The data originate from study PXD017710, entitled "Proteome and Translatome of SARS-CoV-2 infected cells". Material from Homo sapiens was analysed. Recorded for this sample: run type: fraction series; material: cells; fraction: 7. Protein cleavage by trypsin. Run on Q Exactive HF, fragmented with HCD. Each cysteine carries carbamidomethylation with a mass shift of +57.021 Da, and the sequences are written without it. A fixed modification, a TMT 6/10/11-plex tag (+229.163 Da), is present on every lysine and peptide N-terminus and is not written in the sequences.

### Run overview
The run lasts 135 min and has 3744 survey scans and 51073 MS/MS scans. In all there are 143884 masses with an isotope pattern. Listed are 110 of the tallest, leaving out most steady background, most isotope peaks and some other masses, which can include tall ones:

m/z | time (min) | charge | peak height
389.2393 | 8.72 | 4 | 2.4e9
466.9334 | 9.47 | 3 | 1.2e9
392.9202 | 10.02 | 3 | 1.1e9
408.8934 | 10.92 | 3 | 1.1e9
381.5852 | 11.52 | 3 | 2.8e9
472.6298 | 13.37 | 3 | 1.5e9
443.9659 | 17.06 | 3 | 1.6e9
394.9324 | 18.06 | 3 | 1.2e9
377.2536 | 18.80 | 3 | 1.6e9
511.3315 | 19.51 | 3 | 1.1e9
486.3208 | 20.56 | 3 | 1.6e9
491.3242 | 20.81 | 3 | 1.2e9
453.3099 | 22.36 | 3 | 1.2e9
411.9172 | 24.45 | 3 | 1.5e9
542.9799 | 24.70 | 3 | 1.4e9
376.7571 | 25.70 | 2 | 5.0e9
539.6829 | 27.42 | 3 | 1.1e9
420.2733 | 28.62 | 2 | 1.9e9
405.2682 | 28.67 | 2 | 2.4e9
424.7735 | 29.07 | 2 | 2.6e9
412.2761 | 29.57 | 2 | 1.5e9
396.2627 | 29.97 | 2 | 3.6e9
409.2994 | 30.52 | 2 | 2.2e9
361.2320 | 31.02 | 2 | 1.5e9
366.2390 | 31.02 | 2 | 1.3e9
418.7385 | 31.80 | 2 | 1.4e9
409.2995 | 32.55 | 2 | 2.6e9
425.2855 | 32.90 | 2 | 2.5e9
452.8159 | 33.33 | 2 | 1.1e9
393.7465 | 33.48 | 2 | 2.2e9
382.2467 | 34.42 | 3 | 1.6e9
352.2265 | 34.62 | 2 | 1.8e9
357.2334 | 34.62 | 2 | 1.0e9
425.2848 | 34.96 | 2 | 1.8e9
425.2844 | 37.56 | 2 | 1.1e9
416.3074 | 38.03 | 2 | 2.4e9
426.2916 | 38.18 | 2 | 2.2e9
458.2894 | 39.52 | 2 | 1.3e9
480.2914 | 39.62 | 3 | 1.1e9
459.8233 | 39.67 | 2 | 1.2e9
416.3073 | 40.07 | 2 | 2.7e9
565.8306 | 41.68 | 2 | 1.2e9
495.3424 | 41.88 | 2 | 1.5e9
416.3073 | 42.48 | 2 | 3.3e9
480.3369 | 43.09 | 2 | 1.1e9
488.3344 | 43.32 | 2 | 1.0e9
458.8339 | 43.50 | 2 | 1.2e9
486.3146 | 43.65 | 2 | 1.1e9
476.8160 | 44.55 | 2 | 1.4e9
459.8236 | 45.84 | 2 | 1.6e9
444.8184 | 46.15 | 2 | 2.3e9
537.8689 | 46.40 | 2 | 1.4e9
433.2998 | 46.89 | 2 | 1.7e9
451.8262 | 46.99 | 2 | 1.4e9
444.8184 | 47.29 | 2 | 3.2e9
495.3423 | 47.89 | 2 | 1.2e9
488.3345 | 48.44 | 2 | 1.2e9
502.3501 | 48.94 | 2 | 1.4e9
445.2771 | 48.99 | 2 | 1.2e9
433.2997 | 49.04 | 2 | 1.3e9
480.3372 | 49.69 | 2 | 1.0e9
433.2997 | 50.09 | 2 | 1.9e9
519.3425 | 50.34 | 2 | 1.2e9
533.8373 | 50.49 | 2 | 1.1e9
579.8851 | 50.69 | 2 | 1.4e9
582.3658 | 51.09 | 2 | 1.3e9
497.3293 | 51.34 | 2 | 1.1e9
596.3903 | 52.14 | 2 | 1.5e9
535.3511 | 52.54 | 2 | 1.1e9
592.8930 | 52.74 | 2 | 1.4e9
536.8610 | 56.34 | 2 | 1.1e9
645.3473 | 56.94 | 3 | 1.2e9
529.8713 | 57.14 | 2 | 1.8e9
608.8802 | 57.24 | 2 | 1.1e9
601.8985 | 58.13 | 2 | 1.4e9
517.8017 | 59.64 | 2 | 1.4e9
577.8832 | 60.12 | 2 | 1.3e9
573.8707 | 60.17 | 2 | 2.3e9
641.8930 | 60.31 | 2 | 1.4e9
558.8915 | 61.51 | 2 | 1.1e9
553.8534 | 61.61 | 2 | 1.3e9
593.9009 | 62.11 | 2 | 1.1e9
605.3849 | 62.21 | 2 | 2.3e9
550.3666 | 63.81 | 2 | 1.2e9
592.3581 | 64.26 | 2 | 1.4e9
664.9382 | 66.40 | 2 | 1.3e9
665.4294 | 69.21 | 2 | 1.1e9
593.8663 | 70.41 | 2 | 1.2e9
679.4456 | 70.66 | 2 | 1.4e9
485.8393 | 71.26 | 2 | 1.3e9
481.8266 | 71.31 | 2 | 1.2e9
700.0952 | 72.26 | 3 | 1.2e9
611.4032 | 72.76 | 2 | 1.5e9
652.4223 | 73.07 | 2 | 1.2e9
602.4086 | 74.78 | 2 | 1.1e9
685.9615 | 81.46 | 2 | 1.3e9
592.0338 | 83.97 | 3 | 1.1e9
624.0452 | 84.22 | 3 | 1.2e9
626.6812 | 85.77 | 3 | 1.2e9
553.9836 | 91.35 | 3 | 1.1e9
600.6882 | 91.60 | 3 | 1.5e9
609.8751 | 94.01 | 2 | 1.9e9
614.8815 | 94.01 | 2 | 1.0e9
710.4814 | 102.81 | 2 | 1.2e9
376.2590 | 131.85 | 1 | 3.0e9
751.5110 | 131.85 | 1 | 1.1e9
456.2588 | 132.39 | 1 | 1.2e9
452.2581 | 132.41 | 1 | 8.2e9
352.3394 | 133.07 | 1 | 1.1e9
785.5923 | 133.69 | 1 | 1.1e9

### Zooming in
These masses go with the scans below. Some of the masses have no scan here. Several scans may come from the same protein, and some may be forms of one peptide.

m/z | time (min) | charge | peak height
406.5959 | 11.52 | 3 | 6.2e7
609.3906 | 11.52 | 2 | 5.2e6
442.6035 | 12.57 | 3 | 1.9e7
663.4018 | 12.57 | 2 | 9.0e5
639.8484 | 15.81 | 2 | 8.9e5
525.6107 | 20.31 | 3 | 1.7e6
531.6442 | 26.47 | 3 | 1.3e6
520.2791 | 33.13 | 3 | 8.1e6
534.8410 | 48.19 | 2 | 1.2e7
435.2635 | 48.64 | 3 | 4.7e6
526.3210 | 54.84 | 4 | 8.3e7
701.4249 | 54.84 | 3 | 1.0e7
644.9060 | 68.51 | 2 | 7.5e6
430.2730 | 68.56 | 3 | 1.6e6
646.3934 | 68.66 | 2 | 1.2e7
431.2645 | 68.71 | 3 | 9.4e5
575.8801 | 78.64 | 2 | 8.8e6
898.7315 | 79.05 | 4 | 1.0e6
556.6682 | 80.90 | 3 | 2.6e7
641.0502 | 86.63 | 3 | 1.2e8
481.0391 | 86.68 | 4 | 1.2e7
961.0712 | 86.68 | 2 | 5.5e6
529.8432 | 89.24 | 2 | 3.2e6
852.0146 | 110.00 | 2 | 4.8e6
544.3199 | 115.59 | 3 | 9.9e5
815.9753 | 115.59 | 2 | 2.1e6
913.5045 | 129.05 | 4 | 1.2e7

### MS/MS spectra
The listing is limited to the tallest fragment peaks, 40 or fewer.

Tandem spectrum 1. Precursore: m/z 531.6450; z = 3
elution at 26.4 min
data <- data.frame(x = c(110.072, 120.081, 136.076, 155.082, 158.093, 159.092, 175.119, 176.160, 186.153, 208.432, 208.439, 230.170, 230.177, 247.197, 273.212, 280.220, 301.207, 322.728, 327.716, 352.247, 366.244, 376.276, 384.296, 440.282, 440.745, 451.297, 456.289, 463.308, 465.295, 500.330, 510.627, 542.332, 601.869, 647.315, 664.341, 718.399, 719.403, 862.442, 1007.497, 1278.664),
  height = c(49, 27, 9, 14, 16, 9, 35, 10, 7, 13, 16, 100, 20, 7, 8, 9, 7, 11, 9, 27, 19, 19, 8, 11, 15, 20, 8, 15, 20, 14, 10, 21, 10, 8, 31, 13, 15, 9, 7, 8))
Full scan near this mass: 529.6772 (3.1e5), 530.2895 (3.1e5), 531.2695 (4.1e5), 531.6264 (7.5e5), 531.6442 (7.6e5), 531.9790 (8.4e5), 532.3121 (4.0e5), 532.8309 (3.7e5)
Proposed peptide: KGSPTPGFSTR
Probability: 0.99
Source protein: Protein FAM83H (FAM83H, Q6ZRV2)
Annotation: 120.081: immonium F, 158.093: y(1)-NH3, 175.119: y(1), 230.170: tag ion, 322.728: b(2)^2, 366.244: b(3)^2, 456.289: b(5)-H2O^2, 465.295: b(5)^2, 542.332: b(7)^2, 647.315: y(6)-NH3, 664.341: y(6), 862.442: y(8)

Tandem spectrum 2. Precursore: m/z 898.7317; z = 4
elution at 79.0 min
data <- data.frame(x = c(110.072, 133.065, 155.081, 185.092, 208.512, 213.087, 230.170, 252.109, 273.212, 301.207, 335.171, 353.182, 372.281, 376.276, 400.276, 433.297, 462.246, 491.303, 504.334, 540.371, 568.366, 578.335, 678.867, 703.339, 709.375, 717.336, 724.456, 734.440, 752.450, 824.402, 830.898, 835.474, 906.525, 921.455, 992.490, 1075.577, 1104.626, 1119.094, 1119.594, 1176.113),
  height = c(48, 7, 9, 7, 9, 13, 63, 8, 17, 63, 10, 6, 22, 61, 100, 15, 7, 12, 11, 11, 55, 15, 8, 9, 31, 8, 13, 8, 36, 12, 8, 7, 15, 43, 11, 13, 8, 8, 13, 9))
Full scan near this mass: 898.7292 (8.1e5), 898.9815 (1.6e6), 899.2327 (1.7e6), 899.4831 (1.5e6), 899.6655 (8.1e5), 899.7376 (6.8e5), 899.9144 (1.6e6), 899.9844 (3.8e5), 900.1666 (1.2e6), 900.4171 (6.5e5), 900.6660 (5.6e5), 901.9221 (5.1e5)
Proposed peptide: AVPAPSPGPTHNSPELGRPPAAGVLAPDMSDK
Probability: 0.99
Source protein: Protein FAM83H (FAM83H, Q6ZRV2)
Annotation: 110.072: immonium H, 155.081: internal PG, 185.092: internal PS, 213.087: internal PD, 230.170: tag ion, 252.109: internal HN, 273.212: a(1), 301.207: b(1), 353.182: internal PAPS, 372.281: a(2), 376.276: y(1), 400.276: b(2), 491.303: y(2), 540.371: a(4), 568.366: b(4), 578.335: y(3), 709.375: y(4), 724.456: a(6), 734.440: b(6)-H2O, 752.450: b(6), 824.402: y(5), 906.525: b(8), 921.455: y(6), 992.490: y(7), 1075.577: y(19)^2, 1104.626: b(10), 1119.094: y(20)^2, 1119.594: y(20)^2 M+1, 1176.113: y(21)^2

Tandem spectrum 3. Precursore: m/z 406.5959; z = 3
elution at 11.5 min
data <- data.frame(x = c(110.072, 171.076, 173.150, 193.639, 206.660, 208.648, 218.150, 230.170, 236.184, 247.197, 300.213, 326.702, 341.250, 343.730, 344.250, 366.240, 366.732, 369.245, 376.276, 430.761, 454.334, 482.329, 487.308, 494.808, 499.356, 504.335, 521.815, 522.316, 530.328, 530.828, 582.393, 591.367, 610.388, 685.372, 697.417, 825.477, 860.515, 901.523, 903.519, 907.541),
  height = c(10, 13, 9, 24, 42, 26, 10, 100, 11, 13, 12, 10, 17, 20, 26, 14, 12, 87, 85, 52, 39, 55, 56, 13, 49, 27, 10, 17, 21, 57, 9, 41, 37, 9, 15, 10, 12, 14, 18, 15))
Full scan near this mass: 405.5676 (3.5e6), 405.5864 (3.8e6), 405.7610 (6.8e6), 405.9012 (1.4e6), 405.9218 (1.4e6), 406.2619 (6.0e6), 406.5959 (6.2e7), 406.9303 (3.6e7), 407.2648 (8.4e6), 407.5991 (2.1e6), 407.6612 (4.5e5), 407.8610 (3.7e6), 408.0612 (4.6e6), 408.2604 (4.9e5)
Proposed peptide: IRQSGAK
Probability: 0.95
Source protein: Pre-mRNA cleavage complex 2 protein Pcf11 (PCF11, O94913)
Annotation: 230.170: tag ion, 376.276: y(1), 482.329: b(2)-NH3, 487.308: y(3)-NH3, 499.356: b(2), 504.335: y(3), 591.367: y(4), 610.388: b(3)-NH3, 697.417: b(4)-NH3, 825.477: b(6)-NH3

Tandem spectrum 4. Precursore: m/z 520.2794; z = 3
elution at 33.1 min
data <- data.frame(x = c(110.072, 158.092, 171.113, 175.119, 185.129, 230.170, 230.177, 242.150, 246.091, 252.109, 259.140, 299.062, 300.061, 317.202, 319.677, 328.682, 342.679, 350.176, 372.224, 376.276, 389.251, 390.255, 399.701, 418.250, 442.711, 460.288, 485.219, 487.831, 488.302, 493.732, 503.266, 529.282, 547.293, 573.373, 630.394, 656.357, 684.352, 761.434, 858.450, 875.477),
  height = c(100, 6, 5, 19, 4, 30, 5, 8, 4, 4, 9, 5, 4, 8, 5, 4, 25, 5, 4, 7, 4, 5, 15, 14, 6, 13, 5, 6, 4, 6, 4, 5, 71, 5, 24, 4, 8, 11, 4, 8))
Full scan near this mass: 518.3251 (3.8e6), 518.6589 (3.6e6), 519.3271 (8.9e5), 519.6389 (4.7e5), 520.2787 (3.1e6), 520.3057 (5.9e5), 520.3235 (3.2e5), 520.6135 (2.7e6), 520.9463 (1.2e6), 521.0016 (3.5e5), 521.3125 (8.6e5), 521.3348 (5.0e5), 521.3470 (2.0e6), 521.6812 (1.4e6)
Proposed peptide: STEHNMGLALTR
Probability: 0.99
Source protein: Alpha-1,6-mannosyl-glycoprotein 2-beta-N-acetylglucosaminyltransferase (MGAT2, Q10469)
Annotation: 110.072: immonium H, 158.092: y(1)-NH3, 171.113: internal GL, 175.119: y(1), 185.129: internal LA, 230.170: tag ion, 242.150: internal GLA, 246.091: internal NM, 252.109: internal HN, 259.140: y(2)-NH3, 317.202: b(1), 342.679: b(4)^2, 372.224: y(3)-NH3, 389.251: y(3), 390.255: a(2), 399.701: b(5)^2, 418.250: b(2), 460.288: y(4), 485.219: b(7)-NH3^2, 493.732: b(7)^2, 529.282: b(3)-H2O, 547.293: b(3), 573.373: y(5), 630.394: y(6), 656.357: a(4), 684.352: b(4), 761.434: y(7), 858.450: y(8)-NH3, 875.477: y(8)

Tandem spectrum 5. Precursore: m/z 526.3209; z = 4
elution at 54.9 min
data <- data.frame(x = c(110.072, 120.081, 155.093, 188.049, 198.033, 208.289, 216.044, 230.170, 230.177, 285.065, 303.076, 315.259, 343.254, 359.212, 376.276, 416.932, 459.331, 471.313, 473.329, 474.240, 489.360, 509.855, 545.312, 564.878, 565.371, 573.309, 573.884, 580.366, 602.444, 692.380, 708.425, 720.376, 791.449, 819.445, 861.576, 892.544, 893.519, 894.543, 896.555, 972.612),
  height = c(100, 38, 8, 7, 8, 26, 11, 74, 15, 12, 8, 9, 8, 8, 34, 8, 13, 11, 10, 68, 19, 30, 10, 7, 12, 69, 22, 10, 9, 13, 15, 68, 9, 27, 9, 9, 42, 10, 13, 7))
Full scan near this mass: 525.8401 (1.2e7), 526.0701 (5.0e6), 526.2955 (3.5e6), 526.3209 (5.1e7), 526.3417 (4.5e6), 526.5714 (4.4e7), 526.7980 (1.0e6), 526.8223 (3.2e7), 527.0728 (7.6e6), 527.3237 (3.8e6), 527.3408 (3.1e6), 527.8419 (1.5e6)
Proposed peptide: EDVFVHQTAIKK
Probability: 0.95
Source protein: Y-box-binding protein 1 (YBX1, P67809) (or a close relative)
Annotation: 110.072: immonium H, 120.081: immonium F, 230.170: tag ion, 359.212: b(1), 376.276: y(1), 459.331: y(4)^2, 474.240: b(2), 509.855: y(5)^2, 545.312: a(3), 564.878: y(6)-H2O^2, 565.371: y(6)-NH3^2, 573.309: b(3), 573.884: y(6)^2, 692.380: a(4), 720.376: b(4), 791.449: a(5), 819.445: b(5)

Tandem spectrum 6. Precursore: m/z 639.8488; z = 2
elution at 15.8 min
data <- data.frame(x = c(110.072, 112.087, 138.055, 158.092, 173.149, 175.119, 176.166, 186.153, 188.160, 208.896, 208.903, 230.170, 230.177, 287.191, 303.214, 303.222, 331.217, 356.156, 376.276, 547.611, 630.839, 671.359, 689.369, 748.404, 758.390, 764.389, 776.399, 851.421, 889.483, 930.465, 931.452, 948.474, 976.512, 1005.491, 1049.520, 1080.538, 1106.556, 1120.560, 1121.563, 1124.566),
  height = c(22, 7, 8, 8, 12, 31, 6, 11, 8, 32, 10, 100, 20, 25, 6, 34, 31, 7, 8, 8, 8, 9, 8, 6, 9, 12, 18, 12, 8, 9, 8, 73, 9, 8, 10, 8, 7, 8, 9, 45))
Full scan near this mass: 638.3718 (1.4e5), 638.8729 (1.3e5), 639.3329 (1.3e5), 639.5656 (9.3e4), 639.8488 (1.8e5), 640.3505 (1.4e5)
Proposed peptide: TPSSSSLSQR
Probability: 0.99
Source protein: Rac GTPase-activating protein 1 (RACGAP1, Q9H0H5)
Annotation: 112.087: immonium R-NH3, 158.092: y(1)-NH3, 175.119: y(1), 230.170: tag ion, 303.222: a(1), 331.217: b(1), 630.839: prec-H2O^2, 671.359: b(5)-H2O, 689.369: b(5), 748.404: a(6), 758.390: b(6)-H2O, 764.389: y(7), 776.399: b(6), 851.421: y(8), 889.483: b(7), 930.465: y(9)-H2O, 931.452: y(9)-NH3, 948.474: y(9), 976.512: b(8)

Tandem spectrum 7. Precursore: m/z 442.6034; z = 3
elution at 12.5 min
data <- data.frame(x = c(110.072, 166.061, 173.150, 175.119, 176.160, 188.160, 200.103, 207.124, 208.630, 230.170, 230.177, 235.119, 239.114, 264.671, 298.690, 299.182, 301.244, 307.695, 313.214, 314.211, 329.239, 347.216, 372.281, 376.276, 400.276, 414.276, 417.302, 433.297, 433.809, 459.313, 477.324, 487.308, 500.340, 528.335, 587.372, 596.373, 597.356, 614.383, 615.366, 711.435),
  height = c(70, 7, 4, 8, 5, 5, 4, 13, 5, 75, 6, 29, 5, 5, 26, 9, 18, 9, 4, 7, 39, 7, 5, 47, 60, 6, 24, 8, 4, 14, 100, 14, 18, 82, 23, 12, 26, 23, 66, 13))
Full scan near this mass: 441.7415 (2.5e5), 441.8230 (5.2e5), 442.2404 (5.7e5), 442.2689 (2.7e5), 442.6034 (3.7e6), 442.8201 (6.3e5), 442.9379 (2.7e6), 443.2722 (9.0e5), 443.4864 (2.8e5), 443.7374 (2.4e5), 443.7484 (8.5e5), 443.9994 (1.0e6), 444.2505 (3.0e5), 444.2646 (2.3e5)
Proposed peptide: VAQSPHTK
Probability: 0.99
Source protein: Rac GTPase-activating protein 1 (RACGAP1, Q9H0H5)
Annotation: 110.072: immonium H, 200.103: internal AQ, 207.124: internal PH-CO, 230.170: tag ion, 235.119: internal PH, 239.114: internal HT, 298.690: y(3)-H2O^2, 299.182: y(3)-NH3^2, 301.244: a(1), 307.695: y(3)^2, 329.239: b(1), 347.216: y(4)-H2O^2, 372.281: a(2), 376.276: y(1), 400.276: b(2), 459.313: y(2)-H2O, 477.324: y(2), 500.340: a(3), 528.335: b(3), 587.372: a(4), 596.373: y(3)-H2O, 597.356: b(4)-H2O, 614.383: y(3), 615.366: b(4), 711.435: y(4)

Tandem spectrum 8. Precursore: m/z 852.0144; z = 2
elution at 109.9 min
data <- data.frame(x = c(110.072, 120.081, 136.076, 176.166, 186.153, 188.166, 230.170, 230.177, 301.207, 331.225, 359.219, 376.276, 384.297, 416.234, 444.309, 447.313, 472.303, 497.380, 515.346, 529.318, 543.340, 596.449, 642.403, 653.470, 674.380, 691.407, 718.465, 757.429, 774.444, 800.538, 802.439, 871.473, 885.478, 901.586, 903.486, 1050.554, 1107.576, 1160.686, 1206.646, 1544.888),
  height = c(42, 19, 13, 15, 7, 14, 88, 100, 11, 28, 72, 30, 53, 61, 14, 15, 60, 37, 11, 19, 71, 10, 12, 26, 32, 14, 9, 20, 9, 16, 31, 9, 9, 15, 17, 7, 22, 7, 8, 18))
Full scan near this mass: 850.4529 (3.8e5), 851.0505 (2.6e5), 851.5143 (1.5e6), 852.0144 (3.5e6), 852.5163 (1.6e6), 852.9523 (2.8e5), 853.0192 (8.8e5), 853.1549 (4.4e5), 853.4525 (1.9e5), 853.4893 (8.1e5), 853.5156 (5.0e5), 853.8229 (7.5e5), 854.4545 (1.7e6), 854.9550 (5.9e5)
Proposed peptide: no peptide assigned

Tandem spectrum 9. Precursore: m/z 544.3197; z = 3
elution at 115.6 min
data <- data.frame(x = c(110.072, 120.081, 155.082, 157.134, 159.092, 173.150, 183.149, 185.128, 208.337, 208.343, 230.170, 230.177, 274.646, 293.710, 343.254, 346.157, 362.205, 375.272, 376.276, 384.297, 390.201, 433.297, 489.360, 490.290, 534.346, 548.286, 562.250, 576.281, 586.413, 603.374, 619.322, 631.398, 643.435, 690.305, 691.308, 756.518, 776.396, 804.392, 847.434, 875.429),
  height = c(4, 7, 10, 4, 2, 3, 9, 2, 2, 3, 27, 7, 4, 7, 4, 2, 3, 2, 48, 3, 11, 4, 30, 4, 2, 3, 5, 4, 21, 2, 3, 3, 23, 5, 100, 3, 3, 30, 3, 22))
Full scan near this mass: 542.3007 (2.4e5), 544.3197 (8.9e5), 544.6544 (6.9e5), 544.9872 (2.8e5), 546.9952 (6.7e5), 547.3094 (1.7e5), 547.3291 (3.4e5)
Proposed peptide: CWDIALGPLK
Probability: 0.99
Source protein: ER membrane protein complex subunit 4 (EMC4, Q5J8M3)
Annotation: 155.082: internal GP, 157.134: internal IA-CO, 159.092: immonium W, 185.128: internal IA, 230.170: tag ion, 293.710: y(3)^2, 362.205: a(1), 376.276: y(1), 390.201: b(1), 489.360: y(2), 548.286: a(2), 576.281: b(2), 586.413: y(3), 643.435: y(4), 691.308: b(3), 756.518: y(5), 776.396: a(4), 804.392: b(4), 847.434: a(5), 875.429: b(5)

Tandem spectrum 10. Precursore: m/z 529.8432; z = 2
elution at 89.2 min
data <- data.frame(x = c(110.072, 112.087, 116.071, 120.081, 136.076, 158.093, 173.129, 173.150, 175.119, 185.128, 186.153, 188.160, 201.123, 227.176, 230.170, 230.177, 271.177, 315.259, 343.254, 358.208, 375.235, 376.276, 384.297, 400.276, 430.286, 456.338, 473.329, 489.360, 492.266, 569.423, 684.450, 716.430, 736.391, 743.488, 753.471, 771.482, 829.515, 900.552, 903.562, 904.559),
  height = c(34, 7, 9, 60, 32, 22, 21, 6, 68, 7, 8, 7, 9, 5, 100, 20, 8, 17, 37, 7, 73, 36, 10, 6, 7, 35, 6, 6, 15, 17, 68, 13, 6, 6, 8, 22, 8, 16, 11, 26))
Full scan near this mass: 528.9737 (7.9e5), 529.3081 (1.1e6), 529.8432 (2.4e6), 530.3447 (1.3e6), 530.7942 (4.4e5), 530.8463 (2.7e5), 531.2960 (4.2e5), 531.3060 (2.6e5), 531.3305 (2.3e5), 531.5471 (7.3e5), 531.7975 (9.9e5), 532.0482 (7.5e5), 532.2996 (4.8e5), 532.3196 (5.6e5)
Proposed peptide: LLLDSLR
Probability: 0.99
Source protein: Alpha-1,6-mannosyl-glycoprotein 2-beta-N-acetylglucosaminyltransferase (MGAT2, Q10469)
Annotation: 112.087: immonium R-NH3, 158.093: y(1)-NH3, 173.129: internal SL-CO, 175.119: y(1), 201.123: internal SL, 227.176: internal LL, 230.170: tag ion, 271.177: y(2)-NH3, 315.259: a(1), 343.254: b(1), 358.208: y(3)-NH3, 375.235: y(3), 456.338: b(2), 569.423: b(3), 684.450: b(4), 716.430: y(6), 743.488: a(5), 753.471: b(5)-H2O, 771.482: b(5)

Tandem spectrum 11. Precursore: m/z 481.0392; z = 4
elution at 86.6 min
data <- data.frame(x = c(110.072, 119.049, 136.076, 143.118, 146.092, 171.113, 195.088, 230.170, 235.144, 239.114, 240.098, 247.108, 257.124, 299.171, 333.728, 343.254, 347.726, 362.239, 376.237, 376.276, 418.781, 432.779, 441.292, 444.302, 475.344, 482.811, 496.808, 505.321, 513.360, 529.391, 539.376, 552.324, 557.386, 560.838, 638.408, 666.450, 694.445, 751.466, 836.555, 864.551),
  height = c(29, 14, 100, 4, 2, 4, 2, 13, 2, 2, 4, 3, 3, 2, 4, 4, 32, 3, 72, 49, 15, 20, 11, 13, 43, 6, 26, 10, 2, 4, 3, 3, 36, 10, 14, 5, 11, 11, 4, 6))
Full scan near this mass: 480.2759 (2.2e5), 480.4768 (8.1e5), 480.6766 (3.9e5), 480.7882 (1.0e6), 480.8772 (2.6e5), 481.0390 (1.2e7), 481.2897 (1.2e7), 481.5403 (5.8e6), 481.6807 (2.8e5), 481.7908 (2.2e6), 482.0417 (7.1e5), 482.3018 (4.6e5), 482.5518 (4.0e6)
Proposed peptide: LTLHGLQQYYVK
Probability: 0.99
Source protein: Spliceosome RNA helicase DDX39B (DDX39B, Q13838) (or a close relative)
Annotation: 110.072: immonium H, 136.076: immonium Y, 143.118: internal GL-CO, 171.113: internal GL, 195.088: internal HG, 230.170: tag ion, 257.124: internal QQ, 299.171: internal GLQ, 343.254: b(1), 347.726: b(4)^2, 376.237: b(5)^2, 376.276: y(1), 432.779: b(6)^2, 444.302: b(2), 475.344: y(2), 496.808: b(7)^2, 529.391: a(3), 539.376: b(3)-H2O, 552.324: b(8)-NH3^2, 557.386: b(3), 560.838: b(8)^2, 638.408: y(3), 666.450: a(4), 694.445: b(4), 751.466: b(5), 836.555: a(6), 864.551: b(6)

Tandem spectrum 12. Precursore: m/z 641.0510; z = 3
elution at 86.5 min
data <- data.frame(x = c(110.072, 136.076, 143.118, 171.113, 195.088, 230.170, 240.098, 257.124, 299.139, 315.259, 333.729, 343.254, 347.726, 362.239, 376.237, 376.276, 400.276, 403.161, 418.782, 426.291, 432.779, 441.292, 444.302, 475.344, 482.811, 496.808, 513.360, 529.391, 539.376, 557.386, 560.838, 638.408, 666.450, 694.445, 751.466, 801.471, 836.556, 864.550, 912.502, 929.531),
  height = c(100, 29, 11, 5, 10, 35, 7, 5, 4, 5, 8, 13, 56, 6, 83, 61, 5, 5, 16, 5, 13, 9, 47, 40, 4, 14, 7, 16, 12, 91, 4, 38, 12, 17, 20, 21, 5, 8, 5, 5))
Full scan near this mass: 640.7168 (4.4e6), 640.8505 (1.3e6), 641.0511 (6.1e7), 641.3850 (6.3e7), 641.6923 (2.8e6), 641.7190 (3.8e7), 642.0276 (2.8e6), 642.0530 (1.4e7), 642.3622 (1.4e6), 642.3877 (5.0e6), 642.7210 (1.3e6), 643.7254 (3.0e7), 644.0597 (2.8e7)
Same neutral mass as scan 11, in a different charge state and at about the same time. The peaks in common include scan 11's b(5)^2, b(6), b(6)^2, b(7)^2, b(8)^2, y(1), y(2) and y(3).
Proposed peptide: LTLHGLQQYYVK
Probability: 0.99
Source protein: Spliceosome RNA helicase DDX39B (DDX39B, Q13838) (or a close relative)
Annotation: 110.072: immonium H, 136.076: immonium Y, 143.118: internal GL-CO, 171.113: internal GL, 195.088: internal HG, 230.170: tag ion, 257.124: internal QQ, 315.259: a(1), 343.254: b(1), 347.726: b(4)^2, 376.237: b(5)^2, 376.276: y(1), 426.291: b(2)-H2O, 432.779: b(6)^2, 444.302: b(2), 475.344: y(2), 496.808: b(7)^2, 529.391: a(3), 539.376: b(3)-H2O, 557.386: b(3), 560.838: b(8)^2, 638.408: y(3), 666.450: a(4), 694.445: b(4), 751.466: b(5), 801.471: y(4), 836.556: a(6), 864.550: b(6), 912.502: y(5)-NH3, 929.531: y(5)

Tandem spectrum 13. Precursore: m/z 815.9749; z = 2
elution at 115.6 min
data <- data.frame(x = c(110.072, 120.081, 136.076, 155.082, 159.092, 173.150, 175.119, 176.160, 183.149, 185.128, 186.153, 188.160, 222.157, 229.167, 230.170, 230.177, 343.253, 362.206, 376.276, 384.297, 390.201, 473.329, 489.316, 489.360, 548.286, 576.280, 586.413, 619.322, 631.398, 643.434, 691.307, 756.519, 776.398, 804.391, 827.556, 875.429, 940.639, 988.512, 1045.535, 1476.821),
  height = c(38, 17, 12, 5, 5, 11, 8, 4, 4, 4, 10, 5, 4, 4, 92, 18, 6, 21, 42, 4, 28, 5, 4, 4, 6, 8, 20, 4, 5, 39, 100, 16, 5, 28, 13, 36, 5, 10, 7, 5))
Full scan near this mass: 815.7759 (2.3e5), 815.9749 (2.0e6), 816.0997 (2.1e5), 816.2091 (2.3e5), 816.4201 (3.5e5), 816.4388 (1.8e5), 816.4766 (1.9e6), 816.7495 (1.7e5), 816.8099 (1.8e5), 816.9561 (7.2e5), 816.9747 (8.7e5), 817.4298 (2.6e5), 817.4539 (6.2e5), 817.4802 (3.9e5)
The same neutral mass as scan 9, at another charge and at about the same time. The peaks in common include scan 9's b(3), b(4), b(5), y(1), y(2), y(3), y(4) and y(5).
Proposed peptide: CWDIALGPLK
Probability: 0.99
Source protein: ER membrane protein complex subunit 4 (EMC4, Q5J8M3)
Annotation: 155.082: internal GP, 159.092: immonium W, 185.128: internal IA, 230.170: tag ion, 362.206: a(1), 376.276: y(1), 390.201: b(1), 489.360: y(2), 548.286: a(2), 576.280: b(2), 586.413: y(3), 643.434: y(4), 691.307: b(3), 756.519: y(5), 776.398: a(4), 804.391: b(4), 827.556: y(6), 875.429: b(5), 940.639: y(7), 988.512: b(6), 1045.535: b(7)

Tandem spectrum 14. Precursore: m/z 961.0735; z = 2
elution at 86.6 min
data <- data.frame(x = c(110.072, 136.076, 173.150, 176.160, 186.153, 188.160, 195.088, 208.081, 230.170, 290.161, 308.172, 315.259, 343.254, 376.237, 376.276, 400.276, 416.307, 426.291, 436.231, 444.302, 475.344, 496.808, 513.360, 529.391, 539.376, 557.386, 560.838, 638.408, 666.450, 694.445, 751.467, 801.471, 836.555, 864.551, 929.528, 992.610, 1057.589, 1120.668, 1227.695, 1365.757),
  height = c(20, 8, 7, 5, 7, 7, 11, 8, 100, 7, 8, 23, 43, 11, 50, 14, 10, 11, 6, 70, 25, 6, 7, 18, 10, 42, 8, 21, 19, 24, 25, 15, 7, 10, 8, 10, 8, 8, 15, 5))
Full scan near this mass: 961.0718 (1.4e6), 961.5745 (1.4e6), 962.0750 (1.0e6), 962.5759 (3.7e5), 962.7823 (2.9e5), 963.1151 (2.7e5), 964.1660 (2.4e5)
Same neutral mass as scan 12, in a different charge state and at about the same time. The peaks in common include scan 12's b(6), b(7)^2, b(8)^2, y(1), y(2), y(3), y(4) and y(5).
Proposed peptide: LTLHGLQQYYVK
Probability: 0.99
Source protein: Spliceosome RNA helicase DDX39B (DDX39B, Q13838) (or a close relative)
Annotation: 110.072: immonium H, 136.076: immonium Y, 195.088: internal HG, 230.170: tag ion, 308.172: internal LHG, 315.259: a(1), 343.254: b(1), 376.276: y(1), 416.307: a(2), 426.291: b(2)-H2O, 436.231: internal HGLQ, 444.302: b(2), 475.344: y(2), 496.808: b(7)^2, 529.391: a(3), 539.376: b(3)-H2O, 557.386: b(3), 560.838: b(8)^2, 638.408: y(3), 666.450: a(4), 694.445: b(4), 751.467: b(5), 801.471: y(4), 836.555: a(6), 864.551: b(6), 929.528: y(5), 992.610: b(7), 1057.589: y(6), 1120.668: b(8), 1227.695: y(8)

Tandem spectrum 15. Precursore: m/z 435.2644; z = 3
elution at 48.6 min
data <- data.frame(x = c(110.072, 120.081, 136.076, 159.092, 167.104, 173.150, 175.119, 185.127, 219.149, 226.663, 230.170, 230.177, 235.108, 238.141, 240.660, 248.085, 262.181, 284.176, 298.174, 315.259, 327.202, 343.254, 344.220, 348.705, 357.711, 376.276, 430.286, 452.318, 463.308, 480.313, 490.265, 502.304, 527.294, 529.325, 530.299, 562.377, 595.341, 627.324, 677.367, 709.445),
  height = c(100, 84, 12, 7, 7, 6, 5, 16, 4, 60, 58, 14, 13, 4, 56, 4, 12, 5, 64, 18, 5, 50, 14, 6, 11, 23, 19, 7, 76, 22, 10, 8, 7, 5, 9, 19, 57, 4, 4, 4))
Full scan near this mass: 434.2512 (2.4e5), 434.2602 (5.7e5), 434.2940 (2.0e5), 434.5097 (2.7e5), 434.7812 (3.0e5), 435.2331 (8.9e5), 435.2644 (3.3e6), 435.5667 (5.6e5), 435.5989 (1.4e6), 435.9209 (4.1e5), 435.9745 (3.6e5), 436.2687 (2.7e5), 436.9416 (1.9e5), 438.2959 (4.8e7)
Proposed peptide: LHDFVSK
Probability: 0.99
Source protein: Rac GTPase-activating protein 1 (RACGAP1, Q9H0H5)
Annotation: 110.072: immonium H, 120.081: immonium F, 230.170: tag ion, 240.660: b(2)^2, 298.174: b(3)^2, 315.259: a(1), 343.254: b(1), 376.276: y(1), 452.318: a(2), 463.308: y(2), 480.313: b(2), 562.377: y(3), 595.341: b(3), 709.445: y(4)

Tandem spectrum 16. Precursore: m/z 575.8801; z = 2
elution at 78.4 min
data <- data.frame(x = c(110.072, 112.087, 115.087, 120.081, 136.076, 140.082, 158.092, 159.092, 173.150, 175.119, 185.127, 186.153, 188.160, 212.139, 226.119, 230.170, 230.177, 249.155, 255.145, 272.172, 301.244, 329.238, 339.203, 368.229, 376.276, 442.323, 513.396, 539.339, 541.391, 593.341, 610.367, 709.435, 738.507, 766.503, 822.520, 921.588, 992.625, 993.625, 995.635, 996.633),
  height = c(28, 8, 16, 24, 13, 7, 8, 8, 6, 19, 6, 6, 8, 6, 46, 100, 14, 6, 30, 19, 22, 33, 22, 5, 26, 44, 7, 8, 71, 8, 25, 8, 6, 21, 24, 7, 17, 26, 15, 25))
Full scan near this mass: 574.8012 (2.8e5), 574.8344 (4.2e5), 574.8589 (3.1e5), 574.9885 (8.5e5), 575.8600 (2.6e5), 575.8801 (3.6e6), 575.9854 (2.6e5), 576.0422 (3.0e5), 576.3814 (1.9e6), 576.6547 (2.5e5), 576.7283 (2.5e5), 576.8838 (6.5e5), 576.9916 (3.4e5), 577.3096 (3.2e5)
Proposed peptide: VLVPQIPR
Probability: 0.99
Source protein: Alpha-1,6-mannosyl-glycoprotein 2-beta-N-acetylglucosaminyltransferase (MGAT2, Q10469)
Annotation: 112.087: immonium R-NH3, 158.092: y(1)-NH3, 175.119: y(1), 226.119: internal PQ, 230.170: tag ion, 255.145: y(2)-NH3, 272.172: y(2), 301.244: a(1), 329.238: b(1), 339.203: internal PQI, 368.229: y(3)-NH3, 442.323: b(2), 513.396: a(3), 541.391: b(3), 593.341: y(5)-NH3, 610.367: y(5), 709.435: y(6), 738.507: a(5), 766.503: b(5), 822.520: y(7)

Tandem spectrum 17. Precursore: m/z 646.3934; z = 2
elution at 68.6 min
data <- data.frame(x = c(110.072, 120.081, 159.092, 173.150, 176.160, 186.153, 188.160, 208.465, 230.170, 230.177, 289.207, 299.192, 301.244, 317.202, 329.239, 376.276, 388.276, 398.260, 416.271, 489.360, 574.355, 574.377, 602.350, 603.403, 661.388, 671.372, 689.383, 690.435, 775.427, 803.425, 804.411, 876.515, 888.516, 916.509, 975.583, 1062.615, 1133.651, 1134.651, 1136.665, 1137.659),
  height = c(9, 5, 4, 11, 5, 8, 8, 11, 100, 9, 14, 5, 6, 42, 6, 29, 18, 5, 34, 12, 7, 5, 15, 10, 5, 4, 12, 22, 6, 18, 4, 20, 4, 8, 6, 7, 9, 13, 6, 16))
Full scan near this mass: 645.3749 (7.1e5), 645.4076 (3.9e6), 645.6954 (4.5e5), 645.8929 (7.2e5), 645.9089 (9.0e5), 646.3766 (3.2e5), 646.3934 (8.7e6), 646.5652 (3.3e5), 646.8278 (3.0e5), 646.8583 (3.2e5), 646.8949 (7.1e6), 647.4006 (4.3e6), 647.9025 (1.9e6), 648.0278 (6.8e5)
Proposed peptide: SVWSNLK
Probability: 0.99
Source protein: Small ribosomal subunit protein uS5m (MRPS5, P82675)
Annotation: 159.092: immonium W, 230.170: tag ion, 289.207: a(1), 317.202: b(1), 376.276: y(1), 388.276: a(2), 398.260: b(2)-H2O, 416.271: b(2), 489.360: y(2), 574.355: a(3), 602.350: b(3), 603.403: y(3), 661.388: a(4), 671.372: b(4)-H2O, 689.383: b(4), 690.435: y(4), 775.427: a(5), 803.425: b(5), 876.515: y(5), 888.516: a(6), 916.509: b(6), 975.583: y(6)

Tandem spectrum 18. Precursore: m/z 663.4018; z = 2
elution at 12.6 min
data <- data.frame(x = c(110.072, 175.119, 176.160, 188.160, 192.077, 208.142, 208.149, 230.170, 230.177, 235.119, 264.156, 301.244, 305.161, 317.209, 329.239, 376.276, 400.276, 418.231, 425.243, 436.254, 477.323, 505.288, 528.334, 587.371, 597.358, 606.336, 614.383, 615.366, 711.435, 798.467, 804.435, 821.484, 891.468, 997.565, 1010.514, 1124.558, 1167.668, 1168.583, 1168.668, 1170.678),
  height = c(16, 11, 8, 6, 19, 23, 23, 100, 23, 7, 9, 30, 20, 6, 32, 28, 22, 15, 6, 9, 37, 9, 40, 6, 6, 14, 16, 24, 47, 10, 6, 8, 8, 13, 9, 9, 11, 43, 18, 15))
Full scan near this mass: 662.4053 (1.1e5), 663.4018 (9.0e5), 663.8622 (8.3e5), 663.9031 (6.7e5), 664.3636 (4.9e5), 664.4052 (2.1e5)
The same neutral mass as scan 7, in a different charge state and at about the same time. The peaks in common include scan 7's b(1), b(2), b(3), b(4), y(1), y(2), y(3) and y(4).
Proposed peptide: VAQSPHTK
Probability: 0.99
Source protein: Rac GTPase-activating protein 1 (RACGAP1, Q9H0H5)
Annotation: 110.072: immonium H, 230.170: tag ion, 235.119: internal PH, 301.244: a(1), 329.239: b(1), 376.276: y(1), 400.276: b(2), 425.243: b(6)^2, 477.323: y(2), 528.334: b(3), 587.371: a(4), 597.358: b(4)-H2O, 614.383: y(3), 615.366: b(4), 711.435: y(4), 798.467: y(5), 997.565: y(7)

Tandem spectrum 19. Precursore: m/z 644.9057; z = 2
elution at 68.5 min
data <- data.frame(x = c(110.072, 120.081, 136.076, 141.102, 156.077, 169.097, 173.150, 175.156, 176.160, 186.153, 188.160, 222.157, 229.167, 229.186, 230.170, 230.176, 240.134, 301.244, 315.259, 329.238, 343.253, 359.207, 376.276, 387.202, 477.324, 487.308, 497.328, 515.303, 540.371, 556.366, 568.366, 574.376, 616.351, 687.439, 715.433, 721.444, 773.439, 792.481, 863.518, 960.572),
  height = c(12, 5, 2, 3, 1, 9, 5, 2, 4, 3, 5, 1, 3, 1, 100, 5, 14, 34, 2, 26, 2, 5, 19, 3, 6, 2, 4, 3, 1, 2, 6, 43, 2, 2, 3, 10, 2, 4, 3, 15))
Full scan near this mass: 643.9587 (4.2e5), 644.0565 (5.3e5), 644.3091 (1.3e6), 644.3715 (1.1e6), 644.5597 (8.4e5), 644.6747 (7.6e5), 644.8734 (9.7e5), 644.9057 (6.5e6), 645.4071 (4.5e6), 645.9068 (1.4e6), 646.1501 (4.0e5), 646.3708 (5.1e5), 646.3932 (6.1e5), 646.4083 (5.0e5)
Proposed peptide: VPAAFPTK
Probability: 0.99
Source protein: Protein FAM83H (FAM83H, Q6ZRV2)
Annotation: 120.081: immonium F, 141.102: internal PA-CO, 169.097: internal PA, 230.170: tag ion, 240.134: internal PAA, 301.244: a(1), 329.238: b(1), 376.276: y(1), 387.202: internal PAAF, 477.324: y(2), 497.328: b(3), 540.371: a(4), 556.366: y(3)-H2O, 568.366: b(4), 574.376: y(3), 687.439: a(5), 715.433: b(5), 721.444: y(4), 792.481: y(5), 863.518: y(6), 960.572: y(7)

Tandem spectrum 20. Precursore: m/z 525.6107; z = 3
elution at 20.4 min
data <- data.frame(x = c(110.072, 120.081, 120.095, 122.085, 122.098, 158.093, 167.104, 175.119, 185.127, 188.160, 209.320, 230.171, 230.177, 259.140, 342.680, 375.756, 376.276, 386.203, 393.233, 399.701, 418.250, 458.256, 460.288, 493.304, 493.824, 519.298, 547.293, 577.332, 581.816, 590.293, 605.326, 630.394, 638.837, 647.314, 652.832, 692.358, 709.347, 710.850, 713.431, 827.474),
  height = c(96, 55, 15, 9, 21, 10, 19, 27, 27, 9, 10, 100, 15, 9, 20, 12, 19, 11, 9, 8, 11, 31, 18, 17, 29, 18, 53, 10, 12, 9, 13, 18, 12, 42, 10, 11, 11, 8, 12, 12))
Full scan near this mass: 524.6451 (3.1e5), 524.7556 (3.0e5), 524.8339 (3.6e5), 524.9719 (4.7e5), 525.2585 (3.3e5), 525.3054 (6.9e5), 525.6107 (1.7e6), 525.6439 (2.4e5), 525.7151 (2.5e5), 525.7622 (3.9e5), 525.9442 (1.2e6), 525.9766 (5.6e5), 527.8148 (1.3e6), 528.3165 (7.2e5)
Against scan 4, the neutral mass is about 15.99 Da heavier. Shared peaks include scan 4's b(2), b(3), b(4)^2, b(5)^2, y(1), y(4) and y(6).
Proposed peptide: STEHNM(ox)GLALTR
Probability: 0.99
Source protein: Alpha-1,6-mannosyl-glycoprotein 2-beta-N-acetylglucosaminyltransferase (MGAT2, Q10469)
Annotation: 110.072: immonium H, 158.093: y(1)-NH3, 175.119: y(1), 230.171: tag ion, 259.140: y(2)-NH3, 342.680: b(4)^2, 399.701: b(5)^2, 418.250: b(2), 460.288: y(4), 519.298: a(3), 547.293: b(3), 630.394: y(6), 713.431: y(7)-CH4SO, 827.474: y(8)-CH4SO

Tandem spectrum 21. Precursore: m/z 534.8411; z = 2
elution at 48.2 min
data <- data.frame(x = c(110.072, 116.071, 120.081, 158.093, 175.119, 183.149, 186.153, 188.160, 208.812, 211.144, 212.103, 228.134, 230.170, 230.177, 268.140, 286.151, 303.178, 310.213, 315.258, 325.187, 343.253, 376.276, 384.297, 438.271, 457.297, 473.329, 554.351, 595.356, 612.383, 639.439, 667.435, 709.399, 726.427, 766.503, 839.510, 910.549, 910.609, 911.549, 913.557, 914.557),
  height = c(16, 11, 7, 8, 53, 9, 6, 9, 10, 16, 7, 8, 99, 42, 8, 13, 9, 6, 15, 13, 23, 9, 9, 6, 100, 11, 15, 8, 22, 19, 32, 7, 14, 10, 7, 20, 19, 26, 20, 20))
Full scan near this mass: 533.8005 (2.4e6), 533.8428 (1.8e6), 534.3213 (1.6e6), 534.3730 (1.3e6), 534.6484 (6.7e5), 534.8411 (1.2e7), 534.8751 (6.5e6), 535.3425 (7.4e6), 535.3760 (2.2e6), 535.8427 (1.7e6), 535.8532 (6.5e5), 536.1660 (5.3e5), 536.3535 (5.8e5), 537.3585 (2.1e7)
Proposed peptide: LNPLVQR
Probability: 0.99
Source protein: Protein FAM83H (FAM83H, Q6ZRV2)
Annotation: 158.093: y(1)-NH3, 175.119: y(1), 183.149: internal PL-CO, 211.144: internal PL, 212.103: internal NP, 228.134: internal VQ, 230.170: tag ion, 286.151: y(2)-NH3, 303.178: y(2), 310.213: internal PLV, 315.258: a(1), 325.187: internal NPL, 343.253: b(1), 438.271: internal PLVQ, 457.297: b(2), 554.351: b(3), 595.356: y(5)-NH3, 612.383: y(5), 639.439: a(4), 667.435: b(4), 709.399: y(6)-NH3, 726.427: y(6), 766.503: b(5)

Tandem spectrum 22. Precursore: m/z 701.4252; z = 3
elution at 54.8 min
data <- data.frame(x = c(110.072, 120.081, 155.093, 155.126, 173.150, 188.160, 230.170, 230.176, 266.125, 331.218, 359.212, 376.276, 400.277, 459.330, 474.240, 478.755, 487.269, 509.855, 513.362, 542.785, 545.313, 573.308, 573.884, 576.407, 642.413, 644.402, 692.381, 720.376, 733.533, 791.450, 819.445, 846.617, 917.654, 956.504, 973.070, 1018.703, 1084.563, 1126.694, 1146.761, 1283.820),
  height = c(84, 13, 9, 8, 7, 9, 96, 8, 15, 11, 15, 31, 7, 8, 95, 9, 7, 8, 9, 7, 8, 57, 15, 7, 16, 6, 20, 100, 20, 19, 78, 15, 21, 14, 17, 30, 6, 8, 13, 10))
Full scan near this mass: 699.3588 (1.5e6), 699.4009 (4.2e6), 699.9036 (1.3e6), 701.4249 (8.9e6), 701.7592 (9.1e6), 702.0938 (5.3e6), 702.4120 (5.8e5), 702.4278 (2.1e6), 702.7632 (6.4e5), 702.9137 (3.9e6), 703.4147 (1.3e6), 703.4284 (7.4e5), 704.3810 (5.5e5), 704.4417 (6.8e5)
The same neutral mass as scan 5, in a different charge state and at about the same time. Recurring here: scan 5's b(2), b(3), b(4), b(5), y(1), y(4)^2, y(5)^2 and y(6)^2.
Proposed peptide: EDVFVHQTAIKK
Probability: 0.99
Source protein: Y-box-binding protein 1 (YBX1, P67809) (or a close relative)
Annotation: 110.072: immonium H, 120.081: immonium F, 230.170: tag ion, 266.125: internal HQ, 331.218: a(1), 359.212: b(1), 376.276: y(1), 459.330: y(4)^2, 474.240: b(2), 478.755: b(6)^2, 509.855: y(5)^2, 542.785: b(7)^2, 545.313: a(3), 573.308: b(3), 573.884: y(6)^2, 642.413: y(7)^2, 692.381: a(4), 720.376: b(4), 733.533: y(2), 791.450: a(5), 819.445: b(5), 846.617: y(3), 917.654: y(4), 956.504: b(6), 1018.703: y(5), 1084.563: b(7), 1146.761: y(6), 1283.820: y(7)

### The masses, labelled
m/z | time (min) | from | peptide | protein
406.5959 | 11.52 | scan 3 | IRQSGAK | PCF11
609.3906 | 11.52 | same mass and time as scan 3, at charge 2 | IRQSGAK | PCF11
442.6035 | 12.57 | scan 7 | VAQSPHTK | RACGAP1
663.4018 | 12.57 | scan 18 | VAQSPHTK | RACGAP1
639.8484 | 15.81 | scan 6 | TPSSSSLSQR | RACGAP1
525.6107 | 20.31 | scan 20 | STEHNM(ox)GLALTR | MGAT2
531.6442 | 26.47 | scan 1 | KGSPTPGFSTR | FAM83H
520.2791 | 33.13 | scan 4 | STEHNMGLALTR | MGAT2
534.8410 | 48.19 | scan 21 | LNPLVQR | FAM83H
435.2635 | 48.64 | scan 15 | LHDFVSK | RACGAP1
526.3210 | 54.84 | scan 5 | EDVFVHQTAIKK | YBX1 (or a close relative)
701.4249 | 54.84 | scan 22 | EDVFVHQTAIKK | YBX1 (or a close relative)
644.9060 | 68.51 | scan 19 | VPAAFPTK | FAM83H
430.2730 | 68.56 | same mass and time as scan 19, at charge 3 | VPAAFPTK | FAM83H
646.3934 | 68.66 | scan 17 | SVWSNLK | MRPS5
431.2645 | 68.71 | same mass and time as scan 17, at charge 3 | SVWSNLK | MRPS5
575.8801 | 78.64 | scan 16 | VLVPQIPR | MGAT2
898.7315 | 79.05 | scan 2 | AVPAPSPGPTHNSPELGRPPAAGVLAPDMSDK | FAM83H
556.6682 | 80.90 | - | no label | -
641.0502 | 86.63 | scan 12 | LTLHGLQQYYVK | DDX39B (or a close relative)
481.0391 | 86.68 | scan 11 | LTLHGLQQYYVK | DDX39B (or a close relative)
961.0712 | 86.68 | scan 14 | LTLHGLQQYYVK | DDX39B (or a close relative)
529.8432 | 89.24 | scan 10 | LLLDSLR | MGAT2
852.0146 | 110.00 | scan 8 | no label | -
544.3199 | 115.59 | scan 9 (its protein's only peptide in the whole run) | CWDIALGPLK | EMC4 (rests on one peptide)
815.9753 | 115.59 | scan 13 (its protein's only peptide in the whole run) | CWDIALGPLK | EMC4 (rests on one peptide)
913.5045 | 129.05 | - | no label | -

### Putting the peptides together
- Scans 1, 2, 19 and 21: 4 peptides of Protein FAM83H (FAM83H, Q6ZRV2). These scans cover residues 632-639, 672-678, 879-889 and 1056-1087 of its 1179 residues.
- Scans 4, 10, 16 and 20: 3 peptides of Alpha-1,6-mannosyl-glycoprotein 2-beta-N-acetylglucosaminyltransferase (MGAT2, Q10469). These scans cover residues 133-139, 314-325 and 364-371 of its 447 residues.
- Scans 6, 7, 15 and 18: 3 peptides of Rac GTPase-activating protein 1 (RACGAP1, Q9H0H5). These scans cover residues 286-292, 483-490 and 588-597 of its 632 residues.